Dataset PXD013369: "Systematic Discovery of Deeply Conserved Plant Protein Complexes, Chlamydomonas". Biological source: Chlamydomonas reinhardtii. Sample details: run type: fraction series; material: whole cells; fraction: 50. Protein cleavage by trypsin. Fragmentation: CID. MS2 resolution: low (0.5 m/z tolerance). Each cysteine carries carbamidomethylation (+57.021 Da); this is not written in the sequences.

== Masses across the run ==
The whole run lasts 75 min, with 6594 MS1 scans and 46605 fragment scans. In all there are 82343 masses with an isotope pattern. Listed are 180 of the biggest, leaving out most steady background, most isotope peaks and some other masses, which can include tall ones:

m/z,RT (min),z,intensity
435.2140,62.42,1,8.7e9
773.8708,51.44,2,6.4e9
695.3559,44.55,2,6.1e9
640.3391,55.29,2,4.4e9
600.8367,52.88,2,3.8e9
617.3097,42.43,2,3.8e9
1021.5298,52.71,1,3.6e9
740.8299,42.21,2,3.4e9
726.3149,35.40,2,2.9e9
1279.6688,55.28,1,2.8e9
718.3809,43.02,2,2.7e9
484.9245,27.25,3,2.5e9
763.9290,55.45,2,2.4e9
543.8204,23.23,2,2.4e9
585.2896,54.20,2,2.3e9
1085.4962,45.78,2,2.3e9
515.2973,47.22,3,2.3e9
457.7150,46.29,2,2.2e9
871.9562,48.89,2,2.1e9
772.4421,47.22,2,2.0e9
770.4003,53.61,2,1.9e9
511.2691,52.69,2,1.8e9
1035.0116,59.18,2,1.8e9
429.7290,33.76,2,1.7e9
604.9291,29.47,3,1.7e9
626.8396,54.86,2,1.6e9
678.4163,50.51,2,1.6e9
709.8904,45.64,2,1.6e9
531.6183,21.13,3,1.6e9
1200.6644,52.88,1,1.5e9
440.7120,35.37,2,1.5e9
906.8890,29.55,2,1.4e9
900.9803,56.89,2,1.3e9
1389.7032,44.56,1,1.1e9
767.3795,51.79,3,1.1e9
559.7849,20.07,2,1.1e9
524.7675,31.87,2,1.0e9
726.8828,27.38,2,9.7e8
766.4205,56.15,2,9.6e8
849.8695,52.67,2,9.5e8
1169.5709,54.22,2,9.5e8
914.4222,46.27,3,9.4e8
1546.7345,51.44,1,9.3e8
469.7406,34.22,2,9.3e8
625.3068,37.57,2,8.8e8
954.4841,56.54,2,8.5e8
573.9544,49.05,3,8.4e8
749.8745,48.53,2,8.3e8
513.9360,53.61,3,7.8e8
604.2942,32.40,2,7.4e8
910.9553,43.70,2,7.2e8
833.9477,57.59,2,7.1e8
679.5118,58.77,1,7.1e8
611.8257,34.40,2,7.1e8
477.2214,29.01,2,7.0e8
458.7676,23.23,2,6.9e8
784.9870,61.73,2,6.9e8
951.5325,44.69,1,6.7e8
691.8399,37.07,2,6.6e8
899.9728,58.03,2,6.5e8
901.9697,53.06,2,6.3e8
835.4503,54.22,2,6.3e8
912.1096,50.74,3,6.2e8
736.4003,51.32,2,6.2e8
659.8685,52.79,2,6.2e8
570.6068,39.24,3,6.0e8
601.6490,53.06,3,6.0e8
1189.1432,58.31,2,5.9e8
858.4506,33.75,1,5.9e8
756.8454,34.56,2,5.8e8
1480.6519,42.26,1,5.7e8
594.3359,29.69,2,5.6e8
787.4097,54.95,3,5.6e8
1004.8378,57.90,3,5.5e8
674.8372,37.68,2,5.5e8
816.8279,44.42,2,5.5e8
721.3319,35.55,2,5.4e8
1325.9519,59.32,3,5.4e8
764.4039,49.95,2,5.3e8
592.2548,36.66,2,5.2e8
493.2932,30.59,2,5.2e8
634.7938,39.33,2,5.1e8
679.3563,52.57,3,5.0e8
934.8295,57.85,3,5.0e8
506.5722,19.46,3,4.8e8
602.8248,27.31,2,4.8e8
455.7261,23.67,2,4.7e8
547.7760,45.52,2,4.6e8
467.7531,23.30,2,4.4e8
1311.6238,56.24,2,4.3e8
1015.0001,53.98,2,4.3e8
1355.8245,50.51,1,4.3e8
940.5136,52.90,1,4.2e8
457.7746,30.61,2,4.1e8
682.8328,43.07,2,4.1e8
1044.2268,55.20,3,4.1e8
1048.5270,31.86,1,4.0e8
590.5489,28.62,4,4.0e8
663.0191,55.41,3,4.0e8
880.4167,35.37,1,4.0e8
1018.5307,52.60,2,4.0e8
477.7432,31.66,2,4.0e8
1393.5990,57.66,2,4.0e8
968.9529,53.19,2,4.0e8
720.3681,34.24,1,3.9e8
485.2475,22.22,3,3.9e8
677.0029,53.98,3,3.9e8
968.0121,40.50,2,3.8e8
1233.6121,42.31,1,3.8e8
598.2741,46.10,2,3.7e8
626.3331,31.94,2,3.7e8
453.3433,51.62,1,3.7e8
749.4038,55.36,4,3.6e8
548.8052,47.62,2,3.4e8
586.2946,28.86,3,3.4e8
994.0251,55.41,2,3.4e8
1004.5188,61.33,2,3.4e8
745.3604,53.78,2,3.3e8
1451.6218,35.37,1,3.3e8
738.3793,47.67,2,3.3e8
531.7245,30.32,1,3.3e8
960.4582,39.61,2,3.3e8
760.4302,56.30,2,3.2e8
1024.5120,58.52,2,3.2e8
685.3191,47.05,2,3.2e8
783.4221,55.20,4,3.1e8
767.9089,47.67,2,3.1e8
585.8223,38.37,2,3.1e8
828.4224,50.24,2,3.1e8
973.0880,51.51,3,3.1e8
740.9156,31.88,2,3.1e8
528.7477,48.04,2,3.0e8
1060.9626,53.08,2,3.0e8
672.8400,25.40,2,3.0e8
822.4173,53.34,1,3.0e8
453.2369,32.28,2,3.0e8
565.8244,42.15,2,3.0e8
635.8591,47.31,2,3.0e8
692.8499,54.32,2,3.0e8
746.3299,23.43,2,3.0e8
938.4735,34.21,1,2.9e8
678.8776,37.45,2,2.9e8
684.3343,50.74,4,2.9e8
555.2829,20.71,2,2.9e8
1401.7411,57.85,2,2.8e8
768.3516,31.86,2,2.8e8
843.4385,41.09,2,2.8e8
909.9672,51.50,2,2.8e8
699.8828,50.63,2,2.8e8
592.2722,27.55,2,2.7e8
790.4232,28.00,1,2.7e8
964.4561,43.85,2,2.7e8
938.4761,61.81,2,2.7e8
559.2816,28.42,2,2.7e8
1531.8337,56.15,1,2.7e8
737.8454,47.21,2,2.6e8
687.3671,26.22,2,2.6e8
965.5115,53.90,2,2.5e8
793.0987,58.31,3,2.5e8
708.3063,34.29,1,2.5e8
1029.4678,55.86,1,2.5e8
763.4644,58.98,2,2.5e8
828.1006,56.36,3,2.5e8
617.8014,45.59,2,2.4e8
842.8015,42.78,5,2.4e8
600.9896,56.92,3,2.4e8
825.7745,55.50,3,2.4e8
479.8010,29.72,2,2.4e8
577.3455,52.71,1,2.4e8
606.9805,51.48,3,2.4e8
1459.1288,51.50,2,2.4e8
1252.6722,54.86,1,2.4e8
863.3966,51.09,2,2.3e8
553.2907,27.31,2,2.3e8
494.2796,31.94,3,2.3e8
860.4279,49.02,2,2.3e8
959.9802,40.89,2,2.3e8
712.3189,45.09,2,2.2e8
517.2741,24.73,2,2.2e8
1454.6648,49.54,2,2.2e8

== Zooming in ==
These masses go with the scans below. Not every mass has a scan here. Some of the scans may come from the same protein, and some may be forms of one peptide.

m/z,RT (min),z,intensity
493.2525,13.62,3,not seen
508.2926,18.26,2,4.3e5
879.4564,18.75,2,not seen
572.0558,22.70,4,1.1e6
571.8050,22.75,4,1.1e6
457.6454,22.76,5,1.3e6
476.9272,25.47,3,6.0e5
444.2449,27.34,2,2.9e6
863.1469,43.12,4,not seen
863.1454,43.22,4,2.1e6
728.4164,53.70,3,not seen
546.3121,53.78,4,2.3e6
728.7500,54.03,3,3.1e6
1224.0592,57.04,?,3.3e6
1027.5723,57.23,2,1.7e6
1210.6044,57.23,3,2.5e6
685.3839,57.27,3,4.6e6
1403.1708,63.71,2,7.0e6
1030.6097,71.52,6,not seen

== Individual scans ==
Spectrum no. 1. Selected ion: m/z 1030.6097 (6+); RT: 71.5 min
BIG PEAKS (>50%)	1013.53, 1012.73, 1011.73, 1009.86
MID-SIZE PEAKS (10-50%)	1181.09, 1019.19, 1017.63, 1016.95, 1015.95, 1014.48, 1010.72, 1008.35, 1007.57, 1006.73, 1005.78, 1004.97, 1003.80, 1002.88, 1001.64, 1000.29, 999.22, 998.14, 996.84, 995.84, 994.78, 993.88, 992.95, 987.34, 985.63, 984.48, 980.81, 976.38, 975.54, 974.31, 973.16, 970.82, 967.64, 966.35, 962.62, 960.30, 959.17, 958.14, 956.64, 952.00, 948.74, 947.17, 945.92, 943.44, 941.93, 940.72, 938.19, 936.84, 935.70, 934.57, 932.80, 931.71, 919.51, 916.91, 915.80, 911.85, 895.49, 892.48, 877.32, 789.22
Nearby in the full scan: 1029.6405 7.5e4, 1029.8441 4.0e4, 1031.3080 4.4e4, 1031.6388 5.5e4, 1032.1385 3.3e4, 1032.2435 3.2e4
Matched peaks: nothing assigned
Top hit: unassigned

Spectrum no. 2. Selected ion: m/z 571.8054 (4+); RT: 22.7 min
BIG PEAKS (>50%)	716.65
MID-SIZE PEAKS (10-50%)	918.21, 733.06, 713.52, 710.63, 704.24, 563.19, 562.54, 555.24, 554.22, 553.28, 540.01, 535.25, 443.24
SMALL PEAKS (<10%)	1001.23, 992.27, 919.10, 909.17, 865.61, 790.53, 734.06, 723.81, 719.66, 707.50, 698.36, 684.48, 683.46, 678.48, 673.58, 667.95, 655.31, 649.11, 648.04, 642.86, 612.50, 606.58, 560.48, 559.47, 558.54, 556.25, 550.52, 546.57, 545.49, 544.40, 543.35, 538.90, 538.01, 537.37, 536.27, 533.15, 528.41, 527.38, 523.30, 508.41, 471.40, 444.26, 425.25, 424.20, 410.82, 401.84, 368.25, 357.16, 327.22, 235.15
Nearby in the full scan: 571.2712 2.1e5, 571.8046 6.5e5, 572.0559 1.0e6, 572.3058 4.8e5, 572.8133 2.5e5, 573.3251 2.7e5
Matched peaks:
ion	m/z
y_11++	648.04
y_12++	704.24
y_13++	733.06
y_14++	790.53
y_17++	918.21
y_20+++	716.65
b_2	235.15
b_16++	865.61
b_19++	1001.23
b_20+++	713.52
y_4-H2O	424.20
y_4-NH3	425.25
y_5-H2O	537.37
y_20-H2O+++	710.63
Top hit: HPSKPSADGLCRPNLVLTGHK
Confidence in the match: 0.99

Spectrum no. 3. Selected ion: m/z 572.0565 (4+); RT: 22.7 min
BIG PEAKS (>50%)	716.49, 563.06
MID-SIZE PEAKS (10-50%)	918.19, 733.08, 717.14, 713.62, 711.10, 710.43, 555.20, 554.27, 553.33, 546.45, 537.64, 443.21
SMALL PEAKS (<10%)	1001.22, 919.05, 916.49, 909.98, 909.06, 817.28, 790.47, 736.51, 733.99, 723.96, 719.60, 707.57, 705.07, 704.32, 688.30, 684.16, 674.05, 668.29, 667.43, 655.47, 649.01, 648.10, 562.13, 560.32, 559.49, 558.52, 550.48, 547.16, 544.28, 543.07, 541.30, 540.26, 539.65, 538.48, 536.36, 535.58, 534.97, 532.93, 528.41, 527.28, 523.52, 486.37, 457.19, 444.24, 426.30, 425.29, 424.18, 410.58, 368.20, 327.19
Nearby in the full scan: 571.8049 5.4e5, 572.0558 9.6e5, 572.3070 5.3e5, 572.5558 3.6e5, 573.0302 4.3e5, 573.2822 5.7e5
Matched peaks:
ion	m/z
y_11++	648.10
y_12++	704.32
y_13++	733.08
y_14++	790.47
y_17++	918.19
y_20+++	716.49
b_5	547.16
b_19++	1001.22
b_20+++	713.62
y_4-H2O	424.18
y_13-H2O++	723.96
b_7-NH3	688.30
Top hit: HPSKPSADGLCRPNLVLTGHK with an M+1 precursor
Confidence in the match: 0.99

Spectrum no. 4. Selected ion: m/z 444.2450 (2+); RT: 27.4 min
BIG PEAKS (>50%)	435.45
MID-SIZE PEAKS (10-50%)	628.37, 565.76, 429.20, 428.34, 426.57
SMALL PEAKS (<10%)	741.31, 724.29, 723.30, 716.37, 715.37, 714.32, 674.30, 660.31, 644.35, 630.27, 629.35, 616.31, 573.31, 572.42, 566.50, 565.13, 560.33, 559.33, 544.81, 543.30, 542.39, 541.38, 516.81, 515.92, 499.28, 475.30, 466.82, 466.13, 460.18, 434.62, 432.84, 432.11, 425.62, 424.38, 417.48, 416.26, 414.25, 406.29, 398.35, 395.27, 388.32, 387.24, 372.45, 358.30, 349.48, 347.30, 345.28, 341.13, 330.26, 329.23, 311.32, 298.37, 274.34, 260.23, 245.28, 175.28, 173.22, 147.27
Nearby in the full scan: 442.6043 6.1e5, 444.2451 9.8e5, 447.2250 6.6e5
Matched peaks:
ion	m/z
y_2	260.23
y_4	428.34
y_5	541.38
y_7	715.37
b_5	460.18
b_8	741.31
b_4-H2O	329.23
b_8-H2O	723.30
b_7 or y_6	628.37
prec-H2O++	435.45
y_5 M+1	542.39
y_7 M+1	716.37
b_8-H2O M+1	724.29
Top hit: DGSSIPAIK
Confidence in the match: 0.99

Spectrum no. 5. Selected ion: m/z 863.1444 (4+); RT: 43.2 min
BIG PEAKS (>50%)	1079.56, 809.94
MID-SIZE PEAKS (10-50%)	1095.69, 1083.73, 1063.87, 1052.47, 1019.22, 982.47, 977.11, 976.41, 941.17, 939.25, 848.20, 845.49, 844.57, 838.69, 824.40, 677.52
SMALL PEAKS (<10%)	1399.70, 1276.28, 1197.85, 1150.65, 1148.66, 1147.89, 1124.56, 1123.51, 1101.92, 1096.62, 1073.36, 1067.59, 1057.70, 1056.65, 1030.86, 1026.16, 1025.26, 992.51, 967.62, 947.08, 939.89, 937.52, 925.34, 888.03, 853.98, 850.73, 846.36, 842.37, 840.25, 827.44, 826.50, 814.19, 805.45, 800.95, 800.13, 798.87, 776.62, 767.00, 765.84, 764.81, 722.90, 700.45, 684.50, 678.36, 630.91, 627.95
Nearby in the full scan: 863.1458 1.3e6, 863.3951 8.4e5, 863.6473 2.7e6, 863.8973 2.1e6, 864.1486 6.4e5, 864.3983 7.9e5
Matched peaks:
ion	m/z
y_7	677.52
y_8	824.40
y_9	937.52
y_10	1052.47
y_11	1123.51
y_15++	848.20
y_16++	941.17
y_17++	976.41
y_18++	1026.16
y_19++	1083.73
y_21++	1197.85
y_21+++	798.87
y_26+++	982.47
y_28+++	1079.56
b_9	1056.65
b_12	1399.70
b_16++	947.08
b_18++	1095.69
b_28+++	1063.87
b_19+++ or b_14-H2O++	776.62
y_25+++ or b_8-H2O	939.25
y_7 M+1	678.36
y_11 M+1	1124.56
Top hit: TIYQEHQGVVEDVAWHCHHADIFGSVGDDK
Confidence in the match: 0.99

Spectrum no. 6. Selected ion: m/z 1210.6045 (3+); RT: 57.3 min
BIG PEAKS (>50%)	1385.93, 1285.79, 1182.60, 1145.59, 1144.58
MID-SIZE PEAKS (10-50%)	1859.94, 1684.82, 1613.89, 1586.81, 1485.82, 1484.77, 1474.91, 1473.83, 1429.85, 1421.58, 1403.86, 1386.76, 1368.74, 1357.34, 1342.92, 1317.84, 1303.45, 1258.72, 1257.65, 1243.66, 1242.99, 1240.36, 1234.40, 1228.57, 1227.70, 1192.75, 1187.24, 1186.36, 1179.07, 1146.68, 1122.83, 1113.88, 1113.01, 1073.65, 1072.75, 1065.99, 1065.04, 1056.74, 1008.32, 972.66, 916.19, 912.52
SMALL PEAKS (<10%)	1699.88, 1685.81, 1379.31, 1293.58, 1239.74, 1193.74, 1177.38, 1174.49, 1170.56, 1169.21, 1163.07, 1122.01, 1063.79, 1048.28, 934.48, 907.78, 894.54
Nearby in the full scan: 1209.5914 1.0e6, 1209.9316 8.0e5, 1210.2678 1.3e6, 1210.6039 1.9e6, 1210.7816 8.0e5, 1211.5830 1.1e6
Matched peaks:
ion	m/z
y_8	934.48
y_10	1144.58
y_11	1257.65
y_12	1385.93
y_13	1484.77
y_14	1613.89
y_15	1684.82
b_14	1586.81
b_15	1699.88
b_16++	916.19
b_17++	972.66
b_18++	1008.32
b_19++	1072.75
b_20++	1122.01
b_21++	1186.36
b_22++	1242.99
y_11-H2O	1239.74
y_12-NH3	1368.74
b_19-H2O++	1063.79
b_20-H2O++	1113.01
y_10 M+1	1145.59
y_11 M+1	1258.72
y_12 M+1	1386.76
y_15 M+1	1685.81
Top hit: LILGTHTSDNEQNYLMIAEVQLPLEESELDGR with an M+2 precursor
Confidence in the match: 0.90

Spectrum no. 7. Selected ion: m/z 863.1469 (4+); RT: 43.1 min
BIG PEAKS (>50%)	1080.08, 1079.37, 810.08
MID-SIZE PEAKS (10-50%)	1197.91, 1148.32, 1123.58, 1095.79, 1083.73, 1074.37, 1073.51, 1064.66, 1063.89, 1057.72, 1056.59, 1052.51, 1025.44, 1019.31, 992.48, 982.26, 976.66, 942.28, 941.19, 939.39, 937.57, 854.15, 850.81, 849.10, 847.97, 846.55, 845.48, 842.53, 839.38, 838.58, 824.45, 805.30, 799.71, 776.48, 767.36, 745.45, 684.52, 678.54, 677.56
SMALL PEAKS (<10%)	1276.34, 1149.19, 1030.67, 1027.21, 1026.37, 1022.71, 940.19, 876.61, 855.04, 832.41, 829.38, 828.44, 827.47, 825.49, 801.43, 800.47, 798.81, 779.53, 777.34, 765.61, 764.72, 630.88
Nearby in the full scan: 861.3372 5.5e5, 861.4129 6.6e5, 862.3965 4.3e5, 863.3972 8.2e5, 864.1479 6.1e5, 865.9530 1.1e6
The same precursor as scan 5 and at about the same time. Shared peaks include that scan's y_10, y_11, y_15++, y_16++, y_17++, y_19++, y_21++ and y_28+++.
Matched peaks:
ion	m/z
y_8	824.45
y_9	937.57
y_10	1052.51
y_11	1123.58
y_15++	847.97
y_16++	941.19
y_17++	976.66
y_19++	1083.73
y_20++	1148.32
y_21++	1197.91
y_28+++	1079.37
b_9	1056.59
b_17++	1027.21
b_18++	1095.79
b_28+++	1063.89
b_8-H2O or y_25+++	939.39
y_8 M+1	825.49
Top hit: TIYQEHQGVVEDVAWHCHHADIFGSVGDDK
Confidence in the match: 0.99

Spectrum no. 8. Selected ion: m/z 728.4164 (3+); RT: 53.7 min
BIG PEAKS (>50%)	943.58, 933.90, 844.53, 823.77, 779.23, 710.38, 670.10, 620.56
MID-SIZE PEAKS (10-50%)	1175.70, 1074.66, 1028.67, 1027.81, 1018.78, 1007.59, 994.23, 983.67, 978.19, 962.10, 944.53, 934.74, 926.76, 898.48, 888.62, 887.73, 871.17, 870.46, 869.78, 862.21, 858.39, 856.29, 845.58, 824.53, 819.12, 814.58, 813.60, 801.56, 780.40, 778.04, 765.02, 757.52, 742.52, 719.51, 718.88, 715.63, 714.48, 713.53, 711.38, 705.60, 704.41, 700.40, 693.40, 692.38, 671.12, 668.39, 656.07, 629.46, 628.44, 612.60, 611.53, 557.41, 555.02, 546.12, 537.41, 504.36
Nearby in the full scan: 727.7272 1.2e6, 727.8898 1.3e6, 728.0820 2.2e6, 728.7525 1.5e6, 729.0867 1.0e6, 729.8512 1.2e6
Matched peaks:
ion	m/z
y_5	557.41
y_6	628.44
y_7	757.52
y_8	844.53
y_9	943.58
y_10	1074.66
y_11	1175.70
y_15++	823.77
y_18++	978.19
y_19++	1027.81
b_5	537.41
b_9	1007.59
b_9++	504.36
b_10++	555.02
b_11++	620.56
b_12++	670.10
b_13++	713.53
b_14++	778.04
b_15++	813.60
b_17++	926.76
b_18++	962.10
b_11-H2O++ or y_6-NH3	611.53
b_19++ or y_19-H2O++	1018.78
y_8 M+1	845.58
y_9 M+1	944.53
Top hit: KVATHPPYITMVSEAILALK with an M+1 precursor
Confidence in the match: 0.99

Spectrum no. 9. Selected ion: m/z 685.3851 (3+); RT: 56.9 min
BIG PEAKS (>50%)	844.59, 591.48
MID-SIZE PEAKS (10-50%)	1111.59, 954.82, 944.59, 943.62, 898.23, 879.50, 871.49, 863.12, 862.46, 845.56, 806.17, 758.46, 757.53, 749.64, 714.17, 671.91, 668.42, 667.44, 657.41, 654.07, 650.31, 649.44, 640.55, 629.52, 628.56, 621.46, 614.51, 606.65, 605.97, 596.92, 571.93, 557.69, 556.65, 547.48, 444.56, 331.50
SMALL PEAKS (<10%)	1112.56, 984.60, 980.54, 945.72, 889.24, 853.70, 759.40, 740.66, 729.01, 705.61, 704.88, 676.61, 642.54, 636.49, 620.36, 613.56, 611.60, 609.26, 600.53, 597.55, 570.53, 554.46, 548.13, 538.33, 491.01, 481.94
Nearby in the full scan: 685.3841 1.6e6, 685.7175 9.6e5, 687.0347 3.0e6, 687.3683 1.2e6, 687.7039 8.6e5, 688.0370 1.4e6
Matched peaks:
ion	m/z
y_6	628.56
y_7	757.53
y_8	844.59
y_9	943.62
b_8	879.50
b_9	980.54
b_9++	491.01
b_10	1111.59
b_10++	556.65
b_11++	605.97
b_12++	649.44
b_13++	714.17
b_14++	749.64
b_15++	806.17
b_17++	898.23
b_18++	954.82
b_9-H2O++	481.94
b_10-H2O++	547.48
b_11-H2O++	596.92
b_12-H2O++	640.55
b_13-H2O++	704.88
b_16-H2O++	853.70
b_17-H2O++	889.24
b_16++ or b_8-NH3	862.46
y_6 M+1	629.52
y_8 M+1	845.56
y_9 M+1	944.59
b_10 M+1	1112.56
Top hit: VATHPPYITMVSEAILALK
Confidence in the match: 0.99

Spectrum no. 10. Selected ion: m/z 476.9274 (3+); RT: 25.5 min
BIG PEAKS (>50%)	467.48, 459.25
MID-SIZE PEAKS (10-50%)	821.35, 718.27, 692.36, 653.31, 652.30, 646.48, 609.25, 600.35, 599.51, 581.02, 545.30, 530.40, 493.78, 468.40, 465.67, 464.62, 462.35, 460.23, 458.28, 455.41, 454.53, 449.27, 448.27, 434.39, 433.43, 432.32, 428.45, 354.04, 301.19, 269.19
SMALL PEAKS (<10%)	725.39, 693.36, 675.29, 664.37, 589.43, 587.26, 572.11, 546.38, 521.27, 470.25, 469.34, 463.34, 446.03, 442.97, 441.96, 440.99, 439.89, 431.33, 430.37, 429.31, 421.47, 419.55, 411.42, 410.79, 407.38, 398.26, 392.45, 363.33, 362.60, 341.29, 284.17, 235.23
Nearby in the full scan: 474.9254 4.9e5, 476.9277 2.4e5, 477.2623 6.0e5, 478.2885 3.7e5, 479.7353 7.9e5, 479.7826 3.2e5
Matched peaks:
ion	m/z
y_4	432.32
y_5	545.30
y_6	692.36
y_7++	410.79
y_10++	581.02
y_11++	646.48
b_2	269.19
b_5	609.25
y_3-H2O	301.19
y_6 M+1	693.36
Top hit: HMPQDKFIIATK
Confidence in the match: 0.99

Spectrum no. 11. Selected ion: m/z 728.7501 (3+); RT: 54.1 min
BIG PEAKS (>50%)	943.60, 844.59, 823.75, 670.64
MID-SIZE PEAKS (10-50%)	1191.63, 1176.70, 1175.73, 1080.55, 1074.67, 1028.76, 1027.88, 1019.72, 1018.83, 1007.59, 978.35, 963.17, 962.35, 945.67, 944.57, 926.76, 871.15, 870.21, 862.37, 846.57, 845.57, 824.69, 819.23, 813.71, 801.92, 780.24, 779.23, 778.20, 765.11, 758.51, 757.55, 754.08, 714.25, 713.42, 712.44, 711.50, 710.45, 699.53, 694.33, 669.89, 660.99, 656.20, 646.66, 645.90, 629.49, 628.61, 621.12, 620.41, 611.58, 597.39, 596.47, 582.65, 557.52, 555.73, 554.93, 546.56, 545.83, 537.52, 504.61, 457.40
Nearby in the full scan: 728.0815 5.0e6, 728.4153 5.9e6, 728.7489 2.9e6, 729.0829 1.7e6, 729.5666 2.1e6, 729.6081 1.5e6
Matched peaks:
ion	m/z
y_5	557.52
y_6	628.61
y_7	757.55
y_8	844.59
y_9	943.60
y_10	1074.67
y_11	1175.73
y_15++	823.75
y_18++	978.35
y_19++	1027.88
b_5	537.52
b_9	1007.59
b_9++	504.61
b_10++	554.93
b_11++	620.41
b_12++	669.89
b_14++	778.20
b_15++	813.71
b_16++	870.21
b_17++	926.76
b_18++	962.35
b_11-H2O++ or y_6-NH3	611.58
b_13++ or b_7-H2O	713.42
b_19++ or y_19-H2O++	1018.83
y_7 M+1	758.51
y_8 M+1	845.57
y_9 M+1	944.57
y_11 M+1	1176.70
Top hit: KVATHPPYITMVSEAILALK with an M+2 precursor
Confidence in the match: 0.99

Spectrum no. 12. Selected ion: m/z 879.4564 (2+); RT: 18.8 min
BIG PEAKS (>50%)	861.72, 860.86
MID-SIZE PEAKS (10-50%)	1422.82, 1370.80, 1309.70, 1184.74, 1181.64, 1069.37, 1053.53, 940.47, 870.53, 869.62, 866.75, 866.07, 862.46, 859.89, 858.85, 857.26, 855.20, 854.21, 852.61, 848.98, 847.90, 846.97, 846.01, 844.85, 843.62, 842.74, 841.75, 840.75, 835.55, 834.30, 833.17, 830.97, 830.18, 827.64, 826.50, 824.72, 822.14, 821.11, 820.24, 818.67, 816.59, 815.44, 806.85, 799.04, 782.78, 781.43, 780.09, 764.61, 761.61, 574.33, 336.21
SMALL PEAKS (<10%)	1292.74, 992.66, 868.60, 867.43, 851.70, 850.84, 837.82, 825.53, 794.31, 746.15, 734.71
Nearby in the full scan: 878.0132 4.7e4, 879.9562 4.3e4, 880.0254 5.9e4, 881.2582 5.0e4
Matched peaks:
ion	m/z
y_5	574.33
y_7	826.50
y_8	940.47
y_9	1053.53
y_10	1181.64
y_11	1309.70
y_12	1422.82
y_13++	761.61
y_14++	830.18
b_3	336.21
b_7	818.67
b_10	1184.74
b_12	1370.80
prec-H2O++	870.53
Top hit: VHVIQQINHDGEVNR
Confidence in the match: 0.99

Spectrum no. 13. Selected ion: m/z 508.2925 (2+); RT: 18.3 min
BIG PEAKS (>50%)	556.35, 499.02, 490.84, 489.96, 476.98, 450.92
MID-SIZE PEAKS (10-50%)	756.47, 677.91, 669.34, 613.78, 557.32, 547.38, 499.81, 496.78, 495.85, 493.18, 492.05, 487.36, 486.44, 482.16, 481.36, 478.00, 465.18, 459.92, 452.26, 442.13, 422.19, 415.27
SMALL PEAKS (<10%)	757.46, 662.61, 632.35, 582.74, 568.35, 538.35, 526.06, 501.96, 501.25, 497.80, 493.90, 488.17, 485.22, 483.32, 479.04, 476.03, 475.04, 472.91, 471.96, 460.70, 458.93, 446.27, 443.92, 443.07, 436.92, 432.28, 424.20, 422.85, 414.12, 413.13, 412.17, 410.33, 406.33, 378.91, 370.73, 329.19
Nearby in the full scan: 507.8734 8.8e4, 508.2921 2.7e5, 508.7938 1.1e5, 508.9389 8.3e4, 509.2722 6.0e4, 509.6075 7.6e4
Matched peaks:
ion	m/z
y_5	556.35
y_6	669.34
y_7	756.47
y_9++	450.92
b_4-H2O	329.19
prec-H2O++	499.02
y_7 M+1	757.46
Top hit: DGSSIPAIKK
Confidence in the match: 0.99

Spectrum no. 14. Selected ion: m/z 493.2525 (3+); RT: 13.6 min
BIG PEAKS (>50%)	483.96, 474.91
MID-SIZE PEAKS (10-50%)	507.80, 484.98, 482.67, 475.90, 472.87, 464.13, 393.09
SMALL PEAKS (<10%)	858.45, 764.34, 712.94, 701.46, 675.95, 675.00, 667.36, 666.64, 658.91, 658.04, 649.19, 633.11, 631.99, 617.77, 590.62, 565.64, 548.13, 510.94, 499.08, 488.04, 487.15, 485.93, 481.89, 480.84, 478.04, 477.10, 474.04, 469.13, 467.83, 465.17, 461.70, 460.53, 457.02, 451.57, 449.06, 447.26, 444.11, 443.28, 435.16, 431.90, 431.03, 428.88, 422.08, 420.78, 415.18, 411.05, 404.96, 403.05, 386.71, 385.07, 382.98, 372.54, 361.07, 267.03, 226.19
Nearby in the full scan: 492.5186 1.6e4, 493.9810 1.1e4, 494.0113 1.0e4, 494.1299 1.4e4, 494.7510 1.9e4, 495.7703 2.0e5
Matched peaks:
ion	m/z
y_6	764.34
y_8++	507.80
b_4	464.13
Top hit: YGKDIHDKNYPK
Confidence in the match: 0.90

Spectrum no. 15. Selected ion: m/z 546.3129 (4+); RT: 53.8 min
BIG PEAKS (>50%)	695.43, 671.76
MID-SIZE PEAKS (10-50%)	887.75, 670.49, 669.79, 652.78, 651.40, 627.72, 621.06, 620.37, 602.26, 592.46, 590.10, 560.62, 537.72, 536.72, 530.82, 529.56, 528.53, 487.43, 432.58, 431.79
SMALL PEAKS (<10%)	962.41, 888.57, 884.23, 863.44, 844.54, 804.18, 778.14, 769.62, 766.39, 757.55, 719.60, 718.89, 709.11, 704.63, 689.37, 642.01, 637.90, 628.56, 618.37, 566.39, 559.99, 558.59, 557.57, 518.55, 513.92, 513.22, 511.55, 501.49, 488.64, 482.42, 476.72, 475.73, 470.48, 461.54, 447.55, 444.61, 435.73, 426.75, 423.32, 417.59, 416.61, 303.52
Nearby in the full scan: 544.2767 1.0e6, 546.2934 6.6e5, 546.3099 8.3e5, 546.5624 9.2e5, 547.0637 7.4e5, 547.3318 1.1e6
Matched peaks: nothing assigned
Top hit: no confident match

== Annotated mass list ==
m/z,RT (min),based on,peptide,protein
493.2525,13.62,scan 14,YGKDIHDKNYPK,ch1
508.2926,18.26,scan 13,DGSSIPAIKK,ch1
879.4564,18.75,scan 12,VHVIQQINHDGEVNR,Histone-binding protein RBBP4-like N-terminal domain-containing protein (A8J5R1)
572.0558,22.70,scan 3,HPSKPSADGLCRPNLVLTGHK with an M+1 precursor,Histone-binding protein RBBP4-like N-terminal domain-containing protein (A8J5R1)
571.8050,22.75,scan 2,HPSKPSADGLCRPNLVLTGHK,Histone-binding protein RBBP4-like N-terminal domain-containing protein (A8J5R1)
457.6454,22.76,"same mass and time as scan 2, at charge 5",HPSKPSADGLCRPNLVLTGHK,Histone-binding protein RBBP4-like N-terminal domain-containing protein (A8J5R1)
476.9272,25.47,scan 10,HMPQDKFIIATK,Histone-binding protein RBBP4-like N-terminal domain-containing protein (A8J5R1)
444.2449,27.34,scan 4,DGSSIPAIK,ch1
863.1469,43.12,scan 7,TIYQEHQGVVEDVAWHCHHADIFGSVGDDK,Histone-binding protein RBBP4-like N-terminal domain-containing protein (A8J5R1)
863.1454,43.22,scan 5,TIYQEHQGVVEDVAWHCHHADIFGSVGDDK,Histone-binding protein RBBP4-like N-terminal domain-containing protein (A8J5R1)
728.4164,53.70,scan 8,KVATHPPYITMVSEAILALK with an M+1 precursor,ch1
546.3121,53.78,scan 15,unknown,-
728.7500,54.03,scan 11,KVATHPPYITMVSEAILALK with an M+2 precursor,ch1
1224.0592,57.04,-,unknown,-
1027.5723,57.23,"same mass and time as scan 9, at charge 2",VATHPPYITMVSEAILALK,ch1
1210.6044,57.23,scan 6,LILGTHTSDNEQNYLMIAEVQLPLEESELDGR with an M+2 precursor,Histone-binding protein RBBP4-like N-terminal domain-containing protein (A8J5R1)
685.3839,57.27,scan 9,VATHPPYITMVSEAILALK,ch1
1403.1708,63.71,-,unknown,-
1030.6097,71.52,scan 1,unknown,-

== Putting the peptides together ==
- Scans 2, 3, 5, 6, 7, 10 and 12: 5 peptides of Histone-binding protein RBBP4-like N-terminal domain-containing protein (CHLRE_12g523200v5, A8J5R1). These scans cover residues 66-97, 116-130, 133-144, 158-178 and 222-251 of its 418 residues.
- Scans 4, 8, 9, 11, 13 and 14: 5 peptides of Histone H1 (ch1, Q39576). These scans cover residues 23-42, 45-54 and 60-71 of its 232 residues.